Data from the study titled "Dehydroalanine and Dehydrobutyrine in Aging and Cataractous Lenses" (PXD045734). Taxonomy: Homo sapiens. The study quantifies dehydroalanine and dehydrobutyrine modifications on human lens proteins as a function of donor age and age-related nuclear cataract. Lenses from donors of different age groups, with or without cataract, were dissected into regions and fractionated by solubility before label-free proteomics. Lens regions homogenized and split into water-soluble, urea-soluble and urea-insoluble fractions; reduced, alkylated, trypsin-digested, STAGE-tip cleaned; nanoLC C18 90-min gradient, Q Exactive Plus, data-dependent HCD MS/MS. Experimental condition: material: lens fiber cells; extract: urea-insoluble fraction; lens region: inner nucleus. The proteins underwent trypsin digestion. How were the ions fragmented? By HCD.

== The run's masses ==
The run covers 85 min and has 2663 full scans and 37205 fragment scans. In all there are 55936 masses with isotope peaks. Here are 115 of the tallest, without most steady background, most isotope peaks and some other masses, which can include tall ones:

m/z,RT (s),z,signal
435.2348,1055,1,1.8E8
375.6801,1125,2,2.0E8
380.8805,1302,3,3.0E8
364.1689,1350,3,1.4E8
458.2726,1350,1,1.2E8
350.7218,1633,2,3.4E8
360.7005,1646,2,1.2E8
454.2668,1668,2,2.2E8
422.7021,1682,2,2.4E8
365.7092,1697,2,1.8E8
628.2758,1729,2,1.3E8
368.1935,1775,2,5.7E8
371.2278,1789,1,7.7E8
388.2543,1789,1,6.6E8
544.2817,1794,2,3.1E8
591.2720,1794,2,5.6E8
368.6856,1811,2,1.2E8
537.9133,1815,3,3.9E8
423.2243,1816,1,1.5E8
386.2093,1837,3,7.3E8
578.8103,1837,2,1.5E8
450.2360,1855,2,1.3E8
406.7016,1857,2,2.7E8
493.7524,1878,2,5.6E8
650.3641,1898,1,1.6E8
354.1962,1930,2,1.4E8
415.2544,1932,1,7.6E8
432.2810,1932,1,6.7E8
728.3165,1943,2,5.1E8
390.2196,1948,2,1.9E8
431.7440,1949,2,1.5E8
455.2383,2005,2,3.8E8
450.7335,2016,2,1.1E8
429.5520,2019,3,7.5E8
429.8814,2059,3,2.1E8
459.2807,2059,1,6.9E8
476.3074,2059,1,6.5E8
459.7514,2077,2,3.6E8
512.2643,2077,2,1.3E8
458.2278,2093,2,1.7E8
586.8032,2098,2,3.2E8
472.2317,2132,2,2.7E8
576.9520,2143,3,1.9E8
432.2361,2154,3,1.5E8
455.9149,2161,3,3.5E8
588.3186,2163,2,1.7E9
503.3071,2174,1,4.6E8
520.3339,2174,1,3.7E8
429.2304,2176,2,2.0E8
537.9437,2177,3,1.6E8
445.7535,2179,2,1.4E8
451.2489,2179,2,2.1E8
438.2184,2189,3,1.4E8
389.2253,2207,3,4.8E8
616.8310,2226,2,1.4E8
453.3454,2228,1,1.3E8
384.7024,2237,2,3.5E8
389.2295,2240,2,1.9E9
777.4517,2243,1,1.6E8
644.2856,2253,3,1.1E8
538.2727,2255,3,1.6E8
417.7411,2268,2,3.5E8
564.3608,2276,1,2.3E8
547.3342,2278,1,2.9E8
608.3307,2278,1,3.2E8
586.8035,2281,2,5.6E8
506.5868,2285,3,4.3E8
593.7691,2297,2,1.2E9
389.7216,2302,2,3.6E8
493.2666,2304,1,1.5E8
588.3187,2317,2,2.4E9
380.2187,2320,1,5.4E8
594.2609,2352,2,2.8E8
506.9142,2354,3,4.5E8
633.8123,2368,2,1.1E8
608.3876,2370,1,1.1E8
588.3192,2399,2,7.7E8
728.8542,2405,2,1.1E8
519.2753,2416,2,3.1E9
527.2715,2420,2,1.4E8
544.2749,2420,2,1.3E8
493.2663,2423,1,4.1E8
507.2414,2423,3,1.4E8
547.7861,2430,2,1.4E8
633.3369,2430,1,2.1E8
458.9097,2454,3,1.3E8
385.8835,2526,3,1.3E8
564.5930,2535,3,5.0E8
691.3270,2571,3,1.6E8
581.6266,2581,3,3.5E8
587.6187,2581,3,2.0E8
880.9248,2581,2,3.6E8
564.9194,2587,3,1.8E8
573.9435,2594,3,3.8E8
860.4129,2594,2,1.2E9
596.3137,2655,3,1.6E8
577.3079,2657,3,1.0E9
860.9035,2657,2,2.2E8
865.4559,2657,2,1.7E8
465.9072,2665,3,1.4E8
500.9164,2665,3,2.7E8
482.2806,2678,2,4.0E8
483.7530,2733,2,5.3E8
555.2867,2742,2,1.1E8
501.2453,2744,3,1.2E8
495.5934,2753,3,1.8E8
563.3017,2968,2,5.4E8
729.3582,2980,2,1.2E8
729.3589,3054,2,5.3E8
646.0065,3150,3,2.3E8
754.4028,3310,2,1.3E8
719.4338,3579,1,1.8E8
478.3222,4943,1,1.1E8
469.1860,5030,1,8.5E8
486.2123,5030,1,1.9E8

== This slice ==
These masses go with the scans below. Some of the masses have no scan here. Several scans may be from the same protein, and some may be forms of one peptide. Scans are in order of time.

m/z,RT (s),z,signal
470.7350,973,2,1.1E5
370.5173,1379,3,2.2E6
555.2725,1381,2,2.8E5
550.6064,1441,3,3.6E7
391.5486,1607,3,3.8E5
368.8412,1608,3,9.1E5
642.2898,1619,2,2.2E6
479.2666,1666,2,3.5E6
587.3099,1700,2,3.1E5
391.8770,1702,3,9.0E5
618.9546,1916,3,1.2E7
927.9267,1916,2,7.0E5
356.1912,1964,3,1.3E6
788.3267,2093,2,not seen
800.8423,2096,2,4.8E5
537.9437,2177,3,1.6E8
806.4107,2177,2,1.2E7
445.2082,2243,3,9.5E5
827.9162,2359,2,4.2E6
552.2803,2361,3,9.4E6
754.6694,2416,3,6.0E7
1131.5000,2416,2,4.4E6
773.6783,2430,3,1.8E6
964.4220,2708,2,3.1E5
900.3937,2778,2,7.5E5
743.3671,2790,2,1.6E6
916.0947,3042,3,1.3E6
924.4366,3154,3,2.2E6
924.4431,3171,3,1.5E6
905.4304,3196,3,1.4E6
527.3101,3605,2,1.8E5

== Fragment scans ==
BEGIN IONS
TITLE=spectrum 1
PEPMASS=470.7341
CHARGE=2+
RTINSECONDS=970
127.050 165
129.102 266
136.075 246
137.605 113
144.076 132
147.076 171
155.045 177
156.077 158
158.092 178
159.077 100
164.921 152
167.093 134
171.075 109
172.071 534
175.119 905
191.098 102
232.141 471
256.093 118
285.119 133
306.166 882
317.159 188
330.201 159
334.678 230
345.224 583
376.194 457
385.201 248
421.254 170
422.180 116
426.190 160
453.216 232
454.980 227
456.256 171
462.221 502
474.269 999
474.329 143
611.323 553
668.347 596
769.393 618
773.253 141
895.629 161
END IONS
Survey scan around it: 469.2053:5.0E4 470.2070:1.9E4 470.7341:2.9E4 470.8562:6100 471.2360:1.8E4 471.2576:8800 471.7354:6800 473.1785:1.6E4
Ranked matches:
  GNTGHEIGR (confidence 0.99)
Peak labels: a2 = 144.076; b2-17 = 155.045; y1-17 = 158.092; int. TG = 159.077; b2 = 172.071; y1 = 175.119; y2 = 232.141; b3-17 = 256.093; y5(2+) = 306.166; y6(2+) = 334.678; y3 = 345.224; y7-18(2+) = 376.194; y7(2+) = 385.201; y4-18 = 456.256; precursor-17(2+) = 462.221; y4 = 474.269; y5 = 611.323; y6 = 668.347; y7 = 769.393

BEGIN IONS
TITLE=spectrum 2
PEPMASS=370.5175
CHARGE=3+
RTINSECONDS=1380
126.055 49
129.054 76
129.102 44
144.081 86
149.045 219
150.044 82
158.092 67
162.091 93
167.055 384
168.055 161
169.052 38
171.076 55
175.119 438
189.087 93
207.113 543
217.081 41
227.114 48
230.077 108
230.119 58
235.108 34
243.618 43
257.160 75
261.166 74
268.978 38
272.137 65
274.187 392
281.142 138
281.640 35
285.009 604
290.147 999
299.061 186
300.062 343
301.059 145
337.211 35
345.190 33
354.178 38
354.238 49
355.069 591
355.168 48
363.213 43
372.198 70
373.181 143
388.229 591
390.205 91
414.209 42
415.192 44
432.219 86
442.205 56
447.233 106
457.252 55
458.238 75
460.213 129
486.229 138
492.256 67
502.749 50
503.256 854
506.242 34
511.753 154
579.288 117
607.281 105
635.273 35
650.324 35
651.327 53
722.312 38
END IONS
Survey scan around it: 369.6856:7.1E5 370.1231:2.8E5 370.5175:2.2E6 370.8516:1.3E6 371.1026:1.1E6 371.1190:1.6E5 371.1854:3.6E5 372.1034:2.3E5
Ranked matches:
  SERSFDNVR (confidence 0.99)
Peak labels: y1-17 = 158.092; y1 = 175.119; a2 = 189.087; b2 = 217.081; y4-17(2+) = 243.618; y2-17 = 257.160; y2 = 274.187; a3 = 345.190; b3-18 = 355.168; b3 = 373.181; y3 = 388.229; a4 = 432.219; b4-18 = 442.205; y7(2+) = 447.233; b4 = 460.213; y4-17 = 486.229; y8-18(2+) = 502.749; y4 = 503.256; y8(2+) = 511.753; a5 = 579.288; b5 = 607.281; y5 = 650.324; b6 = 722.312

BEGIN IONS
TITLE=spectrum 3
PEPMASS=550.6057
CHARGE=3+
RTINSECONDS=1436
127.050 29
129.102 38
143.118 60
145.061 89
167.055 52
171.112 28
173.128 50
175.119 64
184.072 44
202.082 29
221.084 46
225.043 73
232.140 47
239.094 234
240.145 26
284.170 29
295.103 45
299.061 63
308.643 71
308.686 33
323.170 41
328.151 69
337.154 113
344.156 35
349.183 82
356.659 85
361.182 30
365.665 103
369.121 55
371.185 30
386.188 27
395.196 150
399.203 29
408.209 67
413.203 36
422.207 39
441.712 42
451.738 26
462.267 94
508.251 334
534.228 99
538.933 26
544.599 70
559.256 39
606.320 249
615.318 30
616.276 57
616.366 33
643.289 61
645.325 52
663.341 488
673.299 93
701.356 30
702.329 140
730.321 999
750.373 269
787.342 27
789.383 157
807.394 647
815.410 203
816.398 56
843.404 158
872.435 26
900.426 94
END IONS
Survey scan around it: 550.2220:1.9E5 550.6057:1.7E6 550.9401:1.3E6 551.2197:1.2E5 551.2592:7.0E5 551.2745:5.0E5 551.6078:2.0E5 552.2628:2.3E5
Ranked matches: no confident match

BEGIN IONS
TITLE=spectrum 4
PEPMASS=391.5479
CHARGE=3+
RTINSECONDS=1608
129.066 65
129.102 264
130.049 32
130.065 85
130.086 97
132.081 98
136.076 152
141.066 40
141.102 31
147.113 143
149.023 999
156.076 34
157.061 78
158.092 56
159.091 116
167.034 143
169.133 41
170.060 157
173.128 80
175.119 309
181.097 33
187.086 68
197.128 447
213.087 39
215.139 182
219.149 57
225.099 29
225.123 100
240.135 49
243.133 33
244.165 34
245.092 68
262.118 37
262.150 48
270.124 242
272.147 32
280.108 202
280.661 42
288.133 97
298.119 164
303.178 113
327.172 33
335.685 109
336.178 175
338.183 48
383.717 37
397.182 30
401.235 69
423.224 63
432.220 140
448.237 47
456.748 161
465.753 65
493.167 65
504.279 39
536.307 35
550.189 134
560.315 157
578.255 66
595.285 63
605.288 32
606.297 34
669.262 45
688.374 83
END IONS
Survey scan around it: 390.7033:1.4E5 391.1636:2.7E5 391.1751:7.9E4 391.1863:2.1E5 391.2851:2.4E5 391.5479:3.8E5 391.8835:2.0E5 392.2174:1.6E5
Ranked matches:
  ELELQKEQR (confidence 0.99)
Peak labels: y1-17 = 158.092; y1 = 175.119; a2 = 215.139; b2-18 = 225.123; b2 = 243.133; y4-17(2+) = 272.147; y4(2+) = 280.661; y2 = 303.178; y5-18(2+) = 335.685; y5-17(2+) = 336.178; y6(2+) = 401.235; y3 = 432.220; y7-18(2+) = 456.748; y7(2+) = 465.753; y4 = 560.315; y5 = 688.374

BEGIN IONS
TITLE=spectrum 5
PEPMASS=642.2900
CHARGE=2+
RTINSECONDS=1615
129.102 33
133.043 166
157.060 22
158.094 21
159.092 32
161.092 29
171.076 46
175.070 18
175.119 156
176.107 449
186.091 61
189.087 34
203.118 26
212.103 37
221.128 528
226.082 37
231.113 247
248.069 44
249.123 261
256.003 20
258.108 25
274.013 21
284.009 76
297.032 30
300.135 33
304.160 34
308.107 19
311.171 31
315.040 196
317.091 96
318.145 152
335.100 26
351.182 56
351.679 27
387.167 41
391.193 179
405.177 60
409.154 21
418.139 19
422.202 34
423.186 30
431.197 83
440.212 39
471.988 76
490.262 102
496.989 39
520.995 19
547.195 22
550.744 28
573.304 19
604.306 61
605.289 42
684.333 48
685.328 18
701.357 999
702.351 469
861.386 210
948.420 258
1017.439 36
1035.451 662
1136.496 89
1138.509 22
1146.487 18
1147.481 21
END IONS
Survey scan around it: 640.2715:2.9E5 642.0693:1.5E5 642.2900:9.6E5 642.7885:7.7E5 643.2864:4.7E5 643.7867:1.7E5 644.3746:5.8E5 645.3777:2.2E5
Ranked matches:
  FTSSC[+57.0215]PNVSER (confidence 0.99)
Peak labels: imm C(cam) = 133.043; int. SS-18 = 157.060; y1-17 = 158.094; int. TS-28 = 161.092; int. TS-18 = 171.076; int. SS = 175.070; y1 = 175.119; int. TS = 189.087; int. PN = 212.103; a2 = 221.128; b2-18 = 231.113; int. SC[+57.0215] = 248.069; b2 = 249.123; y2 = 304.160; int. PNV = 311.171; int. SSC[+57.0215]-18 = 317.091; b3-18 = 318.145; int. SSC[+57.0215] = 335.100; y6(2+) = 351.182; y3 = 391.193; b4-18 = 405.177; b4 = 423.186; y7(2+) = 431.197; y4 = 490.262; y5 = 604.306; y6-17 = 684.333; y6 = 701.357; y7 = 861.386; y8 = 948.420; y9-18 = 1017.439; y9 = 1035.451; y10 = 1136.496

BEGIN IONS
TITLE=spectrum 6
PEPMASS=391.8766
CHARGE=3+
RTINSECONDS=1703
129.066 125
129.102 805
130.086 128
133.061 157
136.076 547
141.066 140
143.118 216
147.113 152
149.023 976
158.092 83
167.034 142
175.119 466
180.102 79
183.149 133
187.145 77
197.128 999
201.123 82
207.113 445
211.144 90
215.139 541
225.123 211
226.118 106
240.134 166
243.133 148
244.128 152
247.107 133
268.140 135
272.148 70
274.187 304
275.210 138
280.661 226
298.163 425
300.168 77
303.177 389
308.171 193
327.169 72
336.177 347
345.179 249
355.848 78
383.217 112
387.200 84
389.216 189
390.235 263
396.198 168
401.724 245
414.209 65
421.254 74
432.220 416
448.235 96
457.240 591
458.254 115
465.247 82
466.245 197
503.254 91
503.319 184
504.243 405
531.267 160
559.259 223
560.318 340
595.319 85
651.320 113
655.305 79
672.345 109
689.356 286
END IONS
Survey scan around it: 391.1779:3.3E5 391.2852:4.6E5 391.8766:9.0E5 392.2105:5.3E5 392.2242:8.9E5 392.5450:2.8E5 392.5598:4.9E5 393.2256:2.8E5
Against scan 4, the neutral mass is about 0.99 Da heavier. Recurring here: scan 4's b2, y1, y2, y3, y4 and y4(2+). Moved by the same mass, divided by the ion's charge: that scan's y5 to 689.356, y6(2+) to 401.724, y7(2+) to 466.245.
Ranked matches:
  ELELQ[+0.9840]KEQR (confidence 0.99)
Peak labels: y1-17 = 158.092; y1 = 175.119; a2 = 215.139; b2-18 = 225.123; b2 = 243.133; y4-17(2+) = 272.148; y4(2+) = 280.661; y2 = 303.177; y5-18(2+) = 336.177; y5(2+) = 345.179; y6(2+) = 401.724; y3-18 = 414.209; y3 = 432.220; y7-18(2+) = 457.240; y7(2+) = 466.245; y4 = 560.318; y5 = 689.356

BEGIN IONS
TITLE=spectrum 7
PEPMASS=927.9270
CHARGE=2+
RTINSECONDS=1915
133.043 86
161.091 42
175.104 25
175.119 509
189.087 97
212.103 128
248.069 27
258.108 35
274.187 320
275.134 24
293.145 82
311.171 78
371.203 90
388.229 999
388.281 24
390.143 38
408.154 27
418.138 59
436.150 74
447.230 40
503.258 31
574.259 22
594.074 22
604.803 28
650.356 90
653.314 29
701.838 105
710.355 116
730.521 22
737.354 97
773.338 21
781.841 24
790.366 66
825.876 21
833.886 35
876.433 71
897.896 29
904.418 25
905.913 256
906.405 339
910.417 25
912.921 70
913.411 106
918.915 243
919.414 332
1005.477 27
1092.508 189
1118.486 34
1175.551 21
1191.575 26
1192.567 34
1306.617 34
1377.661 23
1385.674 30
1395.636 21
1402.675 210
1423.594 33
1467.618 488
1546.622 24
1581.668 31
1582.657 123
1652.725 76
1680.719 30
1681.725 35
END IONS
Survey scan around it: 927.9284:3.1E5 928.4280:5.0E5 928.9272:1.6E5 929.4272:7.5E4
Relative to scan 2, the neutral mass is about 745.31 Da heavier. Shared peaks include scan 2's y1, y2, y3 and y4. Moved by the same mass: scan 2's b3 to 1118.486 (b10 here), b6 to 1467.618 (b13 here).
Ranked matches:
  TSSC[+57.0215]PNVSERSFDNVR (confidence 0.99)
Peak labels: imm C(cam) = 133.043; a2 = 161.091; y1 = 175.119; b2 = 189.087; int. PN = 212.103; int. SC[+57.0215] = 248.069; b3-18 = 258.108; y2 = 274.187; int. PNV = 311.171; y3-17 = 371.203; y3 = 388.229; a4 = 408.154; b4-18 = 418.138; b4 = 436.150; y4 = 503.258; y10(2+) = 604.803; y11-17(2+) = 653.314; y12-17(2+) = 701.838; y12(2+) = 710.355; y6 = 737.354; y13-17(2+) = 781.841; y13(2+) = 790.366; y14(2+) = 833.886; y7-17 = 876.433; precursor-18(2+) = 918.915; precursor-17(2+) = 919.414; y8-17 = 1005.477; y9-17 = 1092.508; b10 = 1118.486; y10-17 = 1191.575; y12-17 = 1402.675; b13 = 1467.618; b14 = 1581.668; a15 = 1652.725; b15 = 1680.719; b15 13C = 1681.725

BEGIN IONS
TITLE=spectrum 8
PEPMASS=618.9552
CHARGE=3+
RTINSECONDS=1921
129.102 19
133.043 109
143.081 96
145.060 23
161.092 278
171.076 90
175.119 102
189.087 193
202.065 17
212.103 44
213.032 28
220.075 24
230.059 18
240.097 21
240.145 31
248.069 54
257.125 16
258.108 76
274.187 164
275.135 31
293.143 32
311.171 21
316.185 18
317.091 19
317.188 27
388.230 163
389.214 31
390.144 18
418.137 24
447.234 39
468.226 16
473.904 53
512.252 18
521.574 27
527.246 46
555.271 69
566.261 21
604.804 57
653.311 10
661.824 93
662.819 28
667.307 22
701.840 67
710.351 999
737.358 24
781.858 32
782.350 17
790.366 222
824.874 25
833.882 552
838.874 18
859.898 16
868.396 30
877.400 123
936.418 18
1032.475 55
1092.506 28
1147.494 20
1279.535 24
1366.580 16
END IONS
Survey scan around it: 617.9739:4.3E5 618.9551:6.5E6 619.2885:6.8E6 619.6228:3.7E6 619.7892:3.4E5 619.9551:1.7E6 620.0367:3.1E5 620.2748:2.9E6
Same neutral mass as scan 7, in a different charge state and at about the same time. The peaks in common include that scan's y1, y2, y3, y6, y10(2+), y12(2+), y13(2+) and y14(2+).
Ranked matches:
  TSSC[+57.0215]PNVSERSFDNVR (confidence 0.99)
Peak labels: imm C(cam) = 133.043; a2 = 161.092; b2-18 = 171.076; y1 = 175.119; b2 = 189.087; int. PN = 212.103; int. SC[+57.0215]-28 = 220.075; int. SC[+57.0215]-18 = 230.059; int. SC[+57.0215] = 248.069; b3-18 = 258.108; y2 = 274.187; int. PNV = 311.171; y3 = 388.230; b4-18 = 418.137; y7(2+) = 447.234; y13(3+) = 527.246; y9(2+) = 555.271; y10(2+) = 604.804; y11-17(2+) = 653.311; y11(2+) = 661.824; y12-17(2+) = 701.840; y12(2+) = 710.351; y6 = 737.358; y13-17(2+) = 781.858; y13(2+) = 790.366; y14-18(2+) = 824.874; y14(2+) = 833.882; y15-18(2+) = 868.396; y15(2+) = 877.400; y9-17 = 1092.506

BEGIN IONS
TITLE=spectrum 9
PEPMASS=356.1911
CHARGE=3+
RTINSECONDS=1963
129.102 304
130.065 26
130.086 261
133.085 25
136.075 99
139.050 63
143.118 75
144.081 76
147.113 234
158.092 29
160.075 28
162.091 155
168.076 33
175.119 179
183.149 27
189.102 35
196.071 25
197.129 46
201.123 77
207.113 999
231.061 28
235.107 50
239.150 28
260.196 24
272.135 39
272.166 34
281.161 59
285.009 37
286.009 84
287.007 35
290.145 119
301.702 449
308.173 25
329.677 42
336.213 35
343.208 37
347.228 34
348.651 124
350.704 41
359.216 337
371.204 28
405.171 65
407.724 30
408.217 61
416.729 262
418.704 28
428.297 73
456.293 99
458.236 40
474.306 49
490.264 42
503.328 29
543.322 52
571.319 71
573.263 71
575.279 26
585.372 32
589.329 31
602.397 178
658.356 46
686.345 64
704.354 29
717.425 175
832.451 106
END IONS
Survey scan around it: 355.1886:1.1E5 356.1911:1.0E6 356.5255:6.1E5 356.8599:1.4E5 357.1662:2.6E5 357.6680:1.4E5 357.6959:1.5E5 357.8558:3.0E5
Ranked matches:
  SFDN[+0.9840]VRSLK (confidence 0.99)
Peak labels: y1-18 = 129.102; y1-17 = 130.086; y1 = 147.113; int. SL = 201.123; a2 = 207.113; int. DN[+0.9840] = 231.061; b2 = 235.107; y2 = 260.196; y5(2+) = 301.702; int. VRS = 343.208; y3 = 347.228; y6-17(2+) = 350.704; y6(2+) = 359.216; int. N[+0.9840]VR = 371.204; y7-18(2+) = 407.724; y7-17(2+) = 408.217; y7(2+) = 416.729; int. VRSL = 456.293; int. N[+0.9840]VRS = 458.236; y8(2+) = 490.264; y4 = 503.328; y5-17 = 585.372; y5 = 602.397; y6 = 717.425; y7 = 832.451

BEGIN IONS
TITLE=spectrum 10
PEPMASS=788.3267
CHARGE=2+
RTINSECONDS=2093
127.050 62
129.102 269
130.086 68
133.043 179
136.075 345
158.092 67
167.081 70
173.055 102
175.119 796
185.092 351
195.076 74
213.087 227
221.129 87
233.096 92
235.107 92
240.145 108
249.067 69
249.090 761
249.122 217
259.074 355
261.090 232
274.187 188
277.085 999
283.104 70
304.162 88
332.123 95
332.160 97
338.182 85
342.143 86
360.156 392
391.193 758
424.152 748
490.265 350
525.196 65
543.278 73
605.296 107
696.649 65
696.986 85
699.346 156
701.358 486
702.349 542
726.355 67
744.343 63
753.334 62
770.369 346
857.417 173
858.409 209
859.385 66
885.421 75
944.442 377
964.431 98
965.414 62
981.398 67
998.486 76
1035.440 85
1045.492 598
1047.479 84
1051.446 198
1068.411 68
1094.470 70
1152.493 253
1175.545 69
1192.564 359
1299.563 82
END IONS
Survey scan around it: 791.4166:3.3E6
Ranked matches: no confident match

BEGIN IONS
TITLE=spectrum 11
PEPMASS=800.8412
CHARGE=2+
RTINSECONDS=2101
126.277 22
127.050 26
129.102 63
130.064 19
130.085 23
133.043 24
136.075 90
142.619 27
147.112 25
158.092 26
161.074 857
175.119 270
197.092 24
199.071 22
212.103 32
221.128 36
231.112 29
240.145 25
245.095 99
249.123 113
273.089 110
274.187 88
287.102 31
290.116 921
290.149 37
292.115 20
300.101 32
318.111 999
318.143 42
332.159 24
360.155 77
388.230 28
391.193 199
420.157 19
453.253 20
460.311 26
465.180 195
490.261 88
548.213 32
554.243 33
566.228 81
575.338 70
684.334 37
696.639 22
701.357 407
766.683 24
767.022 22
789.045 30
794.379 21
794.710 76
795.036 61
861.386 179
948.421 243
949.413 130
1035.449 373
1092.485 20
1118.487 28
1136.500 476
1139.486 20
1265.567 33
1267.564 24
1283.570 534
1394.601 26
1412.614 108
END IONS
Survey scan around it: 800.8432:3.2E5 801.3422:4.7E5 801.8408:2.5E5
Relative to scan 5, the neutral mass is about 317.10 Da heavier. Shared peaks include scan 5's y1, y3, y4, y6, y7, y8, y9 and y10. Shifted by that mass: scan 5's b2 to 566.228 (b4 here).
Ranked matches:
  [+57.0215]-MEFTSSC[+57.0215]PNVSER (confidence 0.50)
  M[+57.0215]EFTSSC[+57.0215]PNVSER (confidence 0.35)
These differ only in where the modification sits.
Peak labels (first sequence): imm C(cam) = 133.043; y1-17 = 158.092; a1 = 161.074; y1 = 175.119; int. PN = 212.103; int. FT-28 = 221.128; int. FT-18 = 231.112; int. FT = 249.123; a2 = 290.116; b2-18 = 300.101; b2 = 318.111; y3 = 391.193; b3 = 465.180; y4 = 490.261; b4-18 = 548.213; b4 = 566.228; y6-17 = 684.334; y6 = 701.357; y7 = 861.386; y8 = 948.421; y9 = 1035.449; y10-18 = 1118.487; y10 = 1136.500; y11-18 = 1265.567; y11 = 1283.570; y12-18 = 1394.601; y12 = 1412.614

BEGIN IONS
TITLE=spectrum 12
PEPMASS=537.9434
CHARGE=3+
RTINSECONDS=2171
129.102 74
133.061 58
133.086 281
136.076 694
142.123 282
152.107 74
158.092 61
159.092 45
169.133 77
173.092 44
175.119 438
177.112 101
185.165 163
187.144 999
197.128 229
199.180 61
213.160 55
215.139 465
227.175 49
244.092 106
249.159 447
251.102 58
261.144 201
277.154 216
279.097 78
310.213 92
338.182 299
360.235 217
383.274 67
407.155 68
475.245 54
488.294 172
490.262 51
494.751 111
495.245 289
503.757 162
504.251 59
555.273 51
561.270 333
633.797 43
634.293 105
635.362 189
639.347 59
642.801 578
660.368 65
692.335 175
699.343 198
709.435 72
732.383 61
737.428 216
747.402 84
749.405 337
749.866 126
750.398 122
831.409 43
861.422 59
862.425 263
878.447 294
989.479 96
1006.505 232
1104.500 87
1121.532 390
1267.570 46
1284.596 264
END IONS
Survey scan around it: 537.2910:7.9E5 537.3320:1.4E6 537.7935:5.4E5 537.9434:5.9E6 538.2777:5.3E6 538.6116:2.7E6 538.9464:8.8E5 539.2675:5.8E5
Ranked matches:
  ITIYDQENFQGKR (confidence 0.99)
Peak labels: imm Y = 136.076; y1-17 = 158.092; y1 = 175.119; a2 = 187.144; b2-18 = 197.128; b2 = 215.139; int. DQ = 244.092; int. IY-28 = 249.159; int. YD-28 = 251.102; int. IY = 277.154; int. YD = 279.097; b3-18 = 310.213; y3 = 360.235; int. YDQ = 407.155; y4 = 488.294; y8-18(2+) = 494.751; y8-17(2+) = 495.245; y8(2+) = 503.757; y9(2+) = 561.270; y10-18(2+) = 633.797; y10-17(2+) = 634.293; y5 = 635.362; y10(2+) = 642.801; y11(2+) = 699.343; y6-17 = 732.383; y6 = 749.405; y12(2+) = 749.866; y7-17 = 861.422; y7 = 878.447; y8-17 = 989.479; y8 = 1006.505; y9-17 = 1104.500; y9 = 1121.532; y10-17 = 1267.570; y10 = 1284.596

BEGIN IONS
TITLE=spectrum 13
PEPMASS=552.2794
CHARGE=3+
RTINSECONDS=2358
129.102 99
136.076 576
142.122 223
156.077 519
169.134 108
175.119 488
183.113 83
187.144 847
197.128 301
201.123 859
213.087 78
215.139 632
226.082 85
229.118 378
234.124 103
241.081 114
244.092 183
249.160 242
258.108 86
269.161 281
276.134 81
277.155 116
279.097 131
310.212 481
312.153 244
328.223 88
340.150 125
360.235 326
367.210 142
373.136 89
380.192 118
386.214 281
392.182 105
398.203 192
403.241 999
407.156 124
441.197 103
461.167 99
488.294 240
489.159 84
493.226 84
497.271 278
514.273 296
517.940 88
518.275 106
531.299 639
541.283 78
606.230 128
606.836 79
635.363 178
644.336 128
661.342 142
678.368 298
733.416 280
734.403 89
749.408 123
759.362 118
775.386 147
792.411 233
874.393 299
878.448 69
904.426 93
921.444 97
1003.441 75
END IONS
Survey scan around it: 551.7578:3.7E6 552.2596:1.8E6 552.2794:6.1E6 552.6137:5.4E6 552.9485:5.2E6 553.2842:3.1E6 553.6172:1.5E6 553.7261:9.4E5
Compared with scan 12, this peptide measures about 43.01 Da heavier. The peaks in common include scan 12's b2 and y1. Moved by the same mass: scan 12's y3 to 403.241, y4 to 531.299, y5 to 678.368, y6 to 792.411, y7 to 921.444.
Ranked matches:
  ITIYDQENFQGK[+43.0058]R (confidence 0.90)
Peak labels: imm Y = 136.076; y1 = 175.119; a2 = 187.144; b2-18 = 197.128; b2 = 215.139; int. DQ = 244.092; int. IY-28 = 249.160; int. QE = 258.108; int. FQ = 276.134; int. IY = 277.155; int. YD = 279.097; b3-18 = 310.212; b3 = 328.223; int. DQE = 373.136; y3-17 = 386.214; int. IYD = 392.182; y3 = 403.241; int. YDQ = 407.156; int. TIYD = 493.226; y4-17 = 514.273; y4 = 531.299; y5-17 = 661.342; y5 = 678.368; y6-17 = 775.386; y6 = 792.411; y7-17 = 904.426; y7 = 921.444

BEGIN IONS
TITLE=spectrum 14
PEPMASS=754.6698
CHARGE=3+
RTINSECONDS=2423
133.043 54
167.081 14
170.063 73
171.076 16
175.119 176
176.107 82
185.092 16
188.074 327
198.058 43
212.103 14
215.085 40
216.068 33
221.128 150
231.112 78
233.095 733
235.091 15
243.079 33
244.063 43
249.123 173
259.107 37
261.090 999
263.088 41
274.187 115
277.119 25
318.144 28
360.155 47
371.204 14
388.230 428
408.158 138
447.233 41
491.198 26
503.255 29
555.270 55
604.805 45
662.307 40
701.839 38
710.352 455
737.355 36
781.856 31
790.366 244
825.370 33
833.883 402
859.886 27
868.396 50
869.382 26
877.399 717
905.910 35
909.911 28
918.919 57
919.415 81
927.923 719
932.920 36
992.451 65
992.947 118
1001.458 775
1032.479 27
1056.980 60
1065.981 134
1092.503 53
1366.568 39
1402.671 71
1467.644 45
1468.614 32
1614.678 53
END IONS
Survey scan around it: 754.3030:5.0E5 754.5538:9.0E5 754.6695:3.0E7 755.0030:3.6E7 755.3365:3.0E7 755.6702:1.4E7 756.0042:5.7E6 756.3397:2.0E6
Relative to scan 8, this peptide measures about 407.14 Da heavier. Shared peaks include that scan's y6, y7(2+), y9(2+), y10(2+), y12(2+), y13(2+), y14(2+) and y15(2+).
Ranked matches:
  MEFTSSC[+57.0215]PNVSERSFDNVR (confidence 0.99)
Peak labels: imm C(cam) = 133.043; y1 = 175.119; int. PN = 212.103; int. FT-28 = 221.128; int. FT-18 = 231.112; a2 = 233.095; b2-18 = 243.079; int. FT = 249.123; int. EF-18 = 259.107; b2 = 261.090; y2 = 274.187; int. EF = 277.119; y3-17 = 371.204; y3 = 388.230; b3 = 408.158; y7(2+) = 447.233; b4-18 = 491.198; y4 = 503.255; y9(2+) = 555.270; y10(2+) = 604.805; y12-17(2+) = 701.839; y12(2+) = 710.352; y6 = 737.355; y13-17(2+) = 781.856; y13(2+) = 790.366; y14-17(2+) = 825.370; y14(2+) = 833.883; y15-18(2+) = 868.396; y15(2+) = 877.399; y16-18(2+) = 918.919; y16-17(2+) = 919.415; y16(2+) = 927.923; y17-18(2+) = 992.451; y17-17(2+) = 992.947; y17(2+) = 1001.458; y18-18(2+) = 1056.980; y18(2+) = 1065.981; y9-17 = 1092.503; y12-17 = 1402.671

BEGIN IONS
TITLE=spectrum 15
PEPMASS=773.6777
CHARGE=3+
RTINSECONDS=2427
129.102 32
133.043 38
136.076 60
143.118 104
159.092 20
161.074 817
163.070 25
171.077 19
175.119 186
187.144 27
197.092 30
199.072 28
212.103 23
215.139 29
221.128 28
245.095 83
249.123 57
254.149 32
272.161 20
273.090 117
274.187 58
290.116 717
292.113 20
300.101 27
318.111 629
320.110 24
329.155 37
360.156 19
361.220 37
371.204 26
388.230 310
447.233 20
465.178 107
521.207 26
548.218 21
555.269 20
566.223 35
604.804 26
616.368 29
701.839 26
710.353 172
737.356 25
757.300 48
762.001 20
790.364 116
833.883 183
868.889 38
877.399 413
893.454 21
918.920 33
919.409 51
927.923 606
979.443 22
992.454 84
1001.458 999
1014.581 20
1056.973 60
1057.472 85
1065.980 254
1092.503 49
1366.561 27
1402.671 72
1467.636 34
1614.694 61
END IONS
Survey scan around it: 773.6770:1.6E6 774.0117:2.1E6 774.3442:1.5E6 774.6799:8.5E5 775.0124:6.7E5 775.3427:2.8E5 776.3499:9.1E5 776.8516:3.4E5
Compared with scan 14, the neutral mass is about 57.02 Da heavier. Recurring here: scan 14's y10(2+), y12(2+), y13(2+), y14(2+), y15(2+), y16(2+), y17(2+) and y18(2+). Shifted by that mass: scan 14's b2 to 318.111, b3 to 465.178.
Ranked matches:
  [+57.0215]-MEFTSSC[+57.0215]PNVSERSFDNVR (confidence 0.80)
  M[+57.0215]EFTSSC[+57.0215]PNVSERSFDNVR (confidence 0.10)
These differ only in where the modification sits.
Peak labels (first sequence): imm C(cam) = 133.043; a1 = 161.074; y1 = 175.119; int. PN = 212.103; int. FT-28 = 221.128; int. FT = 249.123; y2 = 274.187; a2 = 290.116; b2-18 = 300.101; b2 = 318.111; y3-17 = 371.204; y3 = 388.230; y7(2+) = 447.233; b3 = 465.178; b4-18 = 548.218; y9(2+) = 555.269; b4 = 566.223; y10(2+) = 604.804; y12-17(2+) = 701.839; y12(2+) = 710.353; y6 = 737.356; y13(2+) = 790.364; y14(2+) = 833.883; y15-17(2+) = 868.889; y15(2+) = 877.399; y7 = 893.454; y16-18(2+) = 918.920; y16-17(2+) = 919.409; y16(2+) = 927.923; y17-18(2+) = 992.454; y17(2+) = 1001.458; y18-18(2+) = 1056.973; y18-17(2+) = 1057.472; y18(2+) = 1065.980; y9-17 = 1092.503; y12-17 = 1402.671

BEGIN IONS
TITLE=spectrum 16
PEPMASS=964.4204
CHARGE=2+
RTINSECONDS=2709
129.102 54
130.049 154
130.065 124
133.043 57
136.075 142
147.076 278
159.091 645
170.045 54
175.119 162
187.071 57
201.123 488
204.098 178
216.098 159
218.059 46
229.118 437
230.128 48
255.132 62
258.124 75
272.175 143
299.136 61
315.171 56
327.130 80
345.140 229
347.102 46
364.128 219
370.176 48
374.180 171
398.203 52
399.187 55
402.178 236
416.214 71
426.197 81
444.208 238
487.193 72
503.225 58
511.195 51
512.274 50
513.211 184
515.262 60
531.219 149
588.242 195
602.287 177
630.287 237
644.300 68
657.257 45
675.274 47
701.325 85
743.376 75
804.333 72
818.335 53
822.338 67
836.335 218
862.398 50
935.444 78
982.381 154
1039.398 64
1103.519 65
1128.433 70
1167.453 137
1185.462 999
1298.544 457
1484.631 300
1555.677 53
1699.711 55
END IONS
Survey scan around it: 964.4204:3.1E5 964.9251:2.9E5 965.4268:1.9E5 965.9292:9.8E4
Ranked matches:
  VESGAWIGYEHTSFC[+57.0215]GQ (confidence 0.99)
Peak labels: y1-17 = 130.049; imm C(cam) = 133.043; imm Y = 136.075; y1 = 147.076; imm W = 159.091; y2-17 = 187.071; a2 = 201.123; y2 = 204.098; int. SGA = 216.098; int. C[+57.0215]G = 218.059; b2 = 229.118; int. AW-28 = 230.128; int. AW = 258.124; int. ESGA = 345.140; y3-17 = 347.102; y3 = 364.128; int. SGAW = 402.178; a5 = 416.214; b5-18 = 426.197; b5 = 444.208; int. GYEH = 487.193; y4 = 511.195; int. YEHT = 531.219; b6 = 630.287; b7 = 743.376; y7 = 836.335; y9 = 1128.433; y10-18 = 1167.453; y10 = 1185.462; y11 = 1298.544; y12 = 1484.631; y13 = 1555.677; y15 = 1699.711

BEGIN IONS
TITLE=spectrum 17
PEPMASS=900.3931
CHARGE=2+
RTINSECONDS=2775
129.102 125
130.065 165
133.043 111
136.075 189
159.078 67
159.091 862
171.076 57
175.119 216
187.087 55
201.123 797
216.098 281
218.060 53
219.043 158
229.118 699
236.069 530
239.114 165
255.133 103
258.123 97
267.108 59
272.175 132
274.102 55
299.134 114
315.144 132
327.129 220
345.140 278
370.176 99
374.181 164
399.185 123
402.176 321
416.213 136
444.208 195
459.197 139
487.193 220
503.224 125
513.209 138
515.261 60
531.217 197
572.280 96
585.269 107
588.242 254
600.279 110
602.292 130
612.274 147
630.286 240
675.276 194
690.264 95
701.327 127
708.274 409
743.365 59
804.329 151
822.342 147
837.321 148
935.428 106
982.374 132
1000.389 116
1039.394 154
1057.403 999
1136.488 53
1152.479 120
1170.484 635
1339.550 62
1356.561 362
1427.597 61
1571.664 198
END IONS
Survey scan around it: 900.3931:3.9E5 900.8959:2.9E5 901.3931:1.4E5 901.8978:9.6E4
Compared with scan 16, this peptide measures about 128.05 Da lighter. Shared peaks include that scan's b2, b5, b6 and b7. Moved by the same mass: that scan's y3 to 236.069 (y2 here), y7 to 708.274 (y6 here), y9 to 1000.389 (y8 here), y10 to 1057.403 (y9 here), y11 to 1170.484 (y10 here).
Ranked matches:
  VESGAWIGYEHTSFC[+57.0215]G (confidence 0.99)
Peak labels: imm C(cam) = 133.043; imm Y = 136.075; imm W = 159.091; a2 = 201.123; int. SGA = 216.098; y2-18 = 218.060; b2 = 229.118; y2 = 236.069; int. HT = 239.114; int. AW = 258.123; int. EH = 267.108; int. ESG = 274.102; int. GAW = 315.144; int. ESGA = 345.140; int. SGAW = 402.176; a5 = 416.213; b5 = 444.208; int. GYEH = 487.193; int. YEHT = 531.217; a6 = 602.292; b6-18 = 612.274; b6 = 630.286; y6-18 = 690.264; y6 = 708.274; b7 = 743.365; y7 = 837.321; y8-18 = 982.374; y8 = 1000.389; y9-18 = 1039.394; y9 = 1057.403; y10-18 = 1152.479; y10 = 1170.484; y11 = 1356.561; y12 = 1427.597; y14 = 1571.664

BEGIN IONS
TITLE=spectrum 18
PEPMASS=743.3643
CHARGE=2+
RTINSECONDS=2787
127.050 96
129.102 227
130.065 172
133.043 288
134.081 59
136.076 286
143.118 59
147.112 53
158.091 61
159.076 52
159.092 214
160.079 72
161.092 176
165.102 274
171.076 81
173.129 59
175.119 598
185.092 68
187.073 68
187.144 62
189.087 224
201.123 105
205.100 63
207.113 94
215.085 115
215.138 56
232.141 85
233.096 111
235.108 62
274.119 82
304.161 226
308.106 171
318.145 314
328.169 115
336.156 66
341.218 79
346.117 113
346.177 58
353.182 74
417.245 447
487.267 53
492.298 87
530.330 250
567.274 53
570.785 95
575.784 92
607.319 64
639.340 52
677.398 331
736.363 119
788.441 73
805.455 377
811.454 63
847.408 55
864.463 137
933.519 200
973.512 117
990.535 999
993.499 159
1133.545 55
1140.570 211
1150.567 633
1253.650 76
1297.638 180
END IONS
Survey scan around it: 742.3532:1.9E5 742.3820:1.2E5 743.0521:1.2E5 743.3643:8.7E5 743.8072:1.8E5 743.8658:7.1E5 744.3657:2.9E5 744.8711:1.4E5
Ranked matches:
  TSFC[+57.0215]GQQFILER (confidence 0.99)
Peak labels: imm C(cam) = 133.043; y1-17 = 158.091; a2 = 161.092; b2-18 = 171.076; y1 = 175.119; b2 = 189.087; int. SF-28 = 207.113; int. SF = 235.108; y2 = 304.161; int. FC[+57.0215] = 308.106; b3-18 = 318.145; b3 = 336.156; int. C[+57.0215]GQ = 346.117; y3 = 417.245; y4 = 530.330; y9-17(2+) = 567.274; y9(2+) = 575.784; y5 = 677.398; y6 = 805.455; y7 = 933.519; y8-17 = 973.512; y8 = 990.535; y9-17 = 1133.545; y9 = 1150.567; y10 = 1297.638

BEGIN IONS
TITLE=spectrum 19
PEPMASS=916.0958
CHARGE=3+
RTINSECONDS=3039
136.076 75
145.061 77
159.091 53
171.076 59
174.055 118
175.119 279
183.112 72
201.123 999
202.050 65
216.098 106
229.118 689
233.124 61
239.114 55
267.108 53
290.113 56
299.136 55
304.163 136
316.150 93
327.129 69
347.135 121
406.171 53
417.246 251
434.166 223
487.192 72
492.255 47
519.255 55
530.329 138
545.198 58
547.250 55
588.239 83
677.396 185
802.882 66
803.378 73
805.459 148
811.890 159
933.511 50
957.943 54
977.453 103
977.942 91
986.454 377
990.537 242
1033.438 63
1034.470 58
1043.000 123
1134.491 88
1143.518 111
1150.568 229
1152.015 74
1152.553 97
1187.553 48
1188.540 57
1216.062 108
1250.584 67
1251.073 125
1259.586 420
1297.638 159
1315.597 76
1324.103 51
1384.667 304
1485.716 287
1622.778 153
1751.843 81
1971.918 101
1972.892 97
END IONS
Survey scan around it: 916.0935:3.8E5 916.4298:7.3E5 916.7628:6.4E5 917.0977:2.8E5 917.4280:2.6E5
Compared with scan 18, the neutral mass is about 1260.55 Da heavier. Shared peaks include scan 18's y3, y4, y5, y6, y7, y8, y9 and y10.
Ranked matches:
  VESGAW[+31.9898]IGYEHTSFC[+57.0215]GQQFILER (confidence 0.90)
Peak labels: imm Y = 136.076; int. SG = 145.061; imm W = 159.091; y1 = 175.119; a2 = 201.123; int. SGA = 216.098; b2 = 229.118; int. HT = 239.114; int. EH = 267.108; int. AW[+31.9898] = 290.113; y2 = 304.163; b3 = 316.150; int. GAW[+31.9898] = 347.135; y3 = 417.246; int. SGAW[+31.9898] = 434.166; int. GYEH = 487.192; y4 = 530.329; y5 = 677.396; y13-18(2+) = 802.882; y13-17(2+) = 803.378; y6 = 805.459; y13(2+) = 811.890; y7 = 933.511; y15(2+) = 957.943; y16-17(2+) = 977.942; y16(2+) = 986.454; y8 = 990.537; y17(2+) = 1043.000; y18-17(2+) = 1143.518; y9 = 1150.568; y19(2+) = 1187.553; y20(2+) = 1216.062; y21-17(2+) = 1251.073; y21(2+) = 1259.586; y10 = 1297.638; y22-17(2+) = 1315.597; y22(2+) = 1324.103; y11 = 1384.667; y12 = 1485.716; y13 = 1622.778; y16 = 1971.918

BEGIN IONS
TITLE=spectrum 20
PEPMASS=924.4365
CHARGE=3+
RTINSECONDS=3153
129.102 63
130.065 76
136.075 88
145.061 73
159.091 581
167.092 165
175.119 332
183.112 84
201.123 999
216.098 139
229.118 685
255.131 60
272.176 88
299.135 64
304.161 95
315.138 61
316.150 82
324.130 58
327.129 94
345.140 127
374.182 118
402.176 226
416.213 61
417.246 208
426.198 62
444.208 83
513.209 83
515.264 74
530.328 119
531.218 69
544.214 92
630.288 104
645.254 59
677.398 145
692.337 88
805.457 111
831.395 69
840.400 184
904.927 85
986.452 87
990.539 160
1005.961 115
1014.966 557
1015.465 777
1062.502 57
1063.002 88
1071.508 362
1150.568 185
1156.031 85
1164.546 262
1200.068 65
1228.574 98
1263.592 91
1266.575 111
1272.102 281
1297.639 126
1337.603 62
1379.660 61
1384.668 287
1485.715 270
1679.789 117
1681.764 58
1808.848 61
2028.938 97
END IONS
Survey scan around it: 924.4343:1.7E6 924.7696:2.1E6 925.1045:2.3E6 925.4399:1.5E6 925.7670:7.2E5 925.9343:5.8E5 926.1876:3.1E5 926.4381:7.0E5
Against scan 19, the neutral mass is about 25.02 Da heavier. The peaks in common include that scan's y4, y5, y6, y8, y9, y10, y11 and y12. Moved by the same mass, divided by the ion's charge: scan 19's y19(2+) to 1200.068, y20(2+) to 1228.574, y21(2+) to 1272.102.
Ranked matches:
  VESGAWIGYEH[+57.0215]TSFC[+57.0215]GQQFILER (confidence 0.90)
Peak labels: imm Y = 136.075; int. SG = 145.061; imm W = 159.091; y1 = 175.119; a2 = 201.123; int. SGA = 216.098; b2 = 229.118; y2 = 304.161; b3 = 316.150; int. EH[+57.0215] = 324.130; int. ESGA = 345.140; int. SGAW = 402.176; a5 = 416.213; y3 = 417.246; b5-18 = 426.198; b5 = 444.208; y4 = 530.328; int. GYEH[+57.0215] = 544.214; b6 = 630.288; y5 = 677.398; y6 = 805.457; y13-18(2+) = 831.395; y13(2+) = 840.400; y14(2+) = 904.927; y15(2+) = 986.452; y8 = 990.539; y16-18(2+) = 1005.961; y16(2+) = 1014.966; y16(2+) 13C = 1015.465; y17-18(2+) = 1062.502; y17-17(2+) = 1063.002; y17(2+) = 1071.508; y9 = 1150.568; y18-17(2+) = 1156.031; y18(2+) = 1164.546; y19(2+) = 1200.068; y20(2+) = 1228.574; y21(2+) = 1272.102; y10 = 1297.639; y11 = 1384.668; y12 = 1485.715; y13 = 1679.789; y14 = 1808.848; y16 = 2028.938

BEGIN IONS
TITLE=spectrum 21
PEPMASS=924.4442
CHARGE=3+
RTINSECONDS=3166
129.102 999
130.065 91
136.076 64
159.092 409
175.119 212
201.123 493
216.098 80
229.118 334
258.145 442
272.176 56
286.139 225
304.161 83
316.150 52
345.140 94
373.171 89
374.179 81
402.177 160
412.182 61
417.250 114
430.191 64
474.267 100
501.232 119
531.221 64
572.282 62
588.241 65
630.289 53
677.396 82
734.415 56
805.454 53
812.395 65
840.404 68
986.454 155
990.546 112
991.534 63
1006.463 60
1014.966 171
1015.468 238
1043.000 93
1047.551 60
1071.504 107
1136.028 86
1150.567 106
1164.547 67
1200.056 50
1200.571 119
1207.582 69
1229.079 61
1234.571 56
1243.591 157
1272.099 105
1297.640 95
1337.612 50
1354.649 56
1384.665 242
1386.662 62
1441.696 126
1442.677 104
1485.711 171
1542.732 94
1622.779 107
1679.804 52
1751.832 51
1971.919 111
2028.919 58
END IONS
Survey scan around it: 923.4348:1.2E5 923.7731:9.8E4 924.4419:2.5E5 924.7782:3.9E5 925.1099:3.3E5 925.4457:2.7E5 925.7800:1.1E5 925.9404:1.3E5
Ranked matches: none found

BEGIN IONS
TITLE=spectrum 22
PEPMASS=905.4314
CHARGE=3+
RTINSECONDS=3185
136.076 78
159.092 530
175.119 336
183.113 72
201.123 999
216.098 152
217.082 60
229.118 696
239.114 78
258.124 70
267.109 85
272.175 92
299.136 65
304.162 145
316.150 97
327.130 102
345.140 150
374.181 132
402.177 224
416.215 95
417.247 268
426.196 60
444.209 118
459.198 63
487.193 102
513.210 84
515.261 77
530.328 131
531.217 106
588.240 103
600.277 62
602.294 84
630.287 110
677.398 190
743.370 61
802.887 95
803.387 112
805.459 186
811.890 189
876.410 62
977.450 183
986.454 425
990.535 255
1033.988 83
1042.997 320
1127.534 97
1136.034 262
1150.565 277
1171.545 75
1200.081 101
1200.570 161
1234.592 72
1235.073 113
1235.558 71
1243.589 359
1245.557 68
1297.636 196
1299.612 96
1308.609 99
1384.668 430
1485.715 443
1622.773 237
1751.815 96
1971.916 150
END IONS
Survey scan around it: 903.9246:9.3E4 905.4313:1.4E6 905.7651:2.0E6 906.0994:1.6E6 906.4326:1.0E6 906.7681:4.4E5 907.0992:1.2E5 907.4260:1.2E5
Against scan 20, the neutral mass is about 57.02 Da lighter. Shared peaks include that scan's y4, y5, y6, y8, y9, y10, y11 and y12. Moved by the same mass, divided by the ion's charge: that scan's y13 to 1622.773, y13(2+) to 811.890, y14 to 1751.815, y14(2+) to 876.410, y16 to 1971.916.
Ranked matches:
  VESGAWIGYEHTSFC[+57.0215]GQQFILER (confidence 0.99)
Peak labels: imm Y = 136.076; imm W = 159.092; y1 = 175.119; a2 = 201.123; int. SGA = 216.098; int. ES = 217.082; b2 = 229.118; int. HT = 239.114; int. AW = 258.124; int. EH = 267.109; y2 = 304.162; b3 = 316.150; int. ESGA = 345.140; int. SGAW = 402.177; a5 = 416.215; y3 = 417.247; b5-18 = 426.196; b5 = 444.209; int. GYEH = 487.193; y4 = 530.328; int. YEHT = 531.217; a6 = 602.294; b6 = 630.287; y5 = 677.398; b7 = 743.370; y13-18(2+) = 802.887; y13-18(2+) 13C = 803.387; y6 = 805.459; y13(2+) = 811.890; y14(2+) = 876.410; y16-18(2+) = 977.450; y16(2+) = 986.454; y8 = 990.535; y17-18(2+) = 1033.988; y17(2+) = 1042.997; y18(2+) = 1136.034; y9 = 1150.565; y19(2+) = 1171.545; y21-17(2+) = 1235.073; y21(2+) = 1243.589; y10 = 1297.636; y11 = 1384.668; y12 = 1485.715; y13 = 1622.773; y14 = 1751.815; y16 = 1971.916

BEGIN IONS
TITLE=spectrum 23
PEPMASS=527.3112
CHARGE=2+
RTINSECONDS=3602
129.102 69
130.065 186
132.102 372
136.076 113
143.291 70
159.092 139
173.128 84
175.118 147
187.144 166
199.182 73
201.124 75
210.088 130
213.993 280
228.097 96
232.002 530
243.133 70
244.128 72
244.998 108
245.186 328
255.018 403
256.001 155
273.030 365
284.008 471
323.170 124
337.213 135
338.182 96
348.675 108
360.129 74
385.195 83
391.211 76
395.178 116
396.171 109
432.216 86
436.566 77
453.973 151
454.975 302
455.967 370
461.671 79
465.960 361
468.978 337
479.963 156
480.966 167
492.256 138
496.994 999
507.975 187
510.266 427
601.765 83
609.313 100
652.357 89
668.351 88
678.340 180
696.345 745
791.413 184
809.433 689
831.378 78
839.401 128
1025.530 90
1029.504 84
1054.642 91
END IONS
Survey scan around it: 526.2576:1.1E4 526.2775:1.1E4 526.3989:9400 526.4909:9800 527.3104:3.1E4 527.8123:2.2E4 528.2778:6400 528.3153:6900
Ranked matches:
  SIHTAWLIL (confidence 0.99)
Peak labels: y1 = 132.102; imm W = 159.092; a2 = 173.128; b2 = 201.124; y2 = 245.186; b3 = 338.182; b6(2+) = 348.675; b5-18 = 492.256; b5 = 510.266; a6 = 668.351; b6-18 = 678.340; b6 = 696.345; b7-18 = 791.413; b7 = 809.433

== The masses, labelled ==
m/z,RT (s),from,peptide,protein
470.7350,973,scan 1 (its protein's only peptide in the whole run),GNTGHEIGR,DMKN (rests on one peptide)
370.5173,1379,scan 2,SERSFDNVR,CRYBA1
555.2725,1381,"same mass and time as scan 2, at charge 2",SERSFDNVR,CRYBA1
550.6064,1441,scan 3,unknown,-
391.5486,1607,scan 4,ELELQKEQR,SPTAN1
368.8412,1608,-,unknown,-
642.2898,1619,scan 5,FTSSC[+57.0215]PNVSER,CRYBA1
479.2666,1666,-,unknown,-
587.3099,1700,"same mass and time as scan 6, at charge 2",ELELQ[+0.9840]KEQR,SPTAN1
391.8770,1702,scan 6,ELELQ[+0.9840]KEQR,SPTAN1
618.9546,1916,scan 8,TSSC[+57.0215]PNVSERSFDNVR,CRYBA1
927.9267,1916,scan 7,TSSC[+57.0215]PNVSERSFDNVR,CRYBA1
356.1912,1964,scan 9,SFDN[+0.9840]VRSLK,CRYBA1
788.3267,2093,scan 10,unknown,-
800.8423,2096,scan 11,[+57.0215]-MEFTSSC[+57.0215]PNVSER (site uncertain),CRYBA1
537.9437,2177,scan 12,ITIYDQENFQGKR,CRYBA1
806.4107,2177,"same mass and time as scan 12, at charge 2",ITIYDQENFQGKR,CRYBA1
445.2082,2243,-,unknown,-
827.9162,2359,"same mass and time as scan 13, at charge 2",ITIYDQENFQGK[+43.0058]R,CRYBA1
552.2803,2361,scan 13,ITIYDQENFQGK[+43.0058]R,CRYBA1
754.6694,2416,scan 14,MEFTSSC[+57.0215]PNVSERSFDNVR,CRYBA1
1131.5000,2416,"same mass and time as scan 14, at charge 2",MEFTSSC[+57.0215]PNVSERSFDNVR,CRYBA1
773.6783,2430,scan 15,[+57.0215]-MEFTSSC[+57.0215]PNVSERSFDNVR (site uncertain),CRYBA1
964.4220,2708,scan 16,VESGAWIGYEHTSFC[+57.0215]GQ,CRYBA1
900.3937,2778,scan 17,VESGAWIGYEHTSFC[+57.0215]G,CRYBA1
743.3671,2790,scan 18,TSFC[+57.0215]GQQFILER,CRYBA1
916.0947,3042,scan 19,VESGAW[+31.9898]IGYEHTSFC[+57.0215]GQQFILER,CRYBA1
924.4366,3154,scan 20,VESGAWIGYEH[+57.0215]TSFC[+57.0215]GQQFILER,CRYBA1
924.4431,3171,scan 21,unknown,-
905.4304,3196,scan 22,VESGAWIGYEHTSFC[+57.0215]GQQFILER,CRYBA1
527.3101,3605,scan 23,SIHTAWLIL,BPGM

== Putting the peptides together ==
- Scans 2, 5, 7, 8, 9, 11, 12, 13, 14, 15, 16, 17, 18, 19, 20 and 22: 11 peptides of Beta-crystallin A3 (CRYBA1, P05813). These scans cover residues 33-90 of its 215 residues.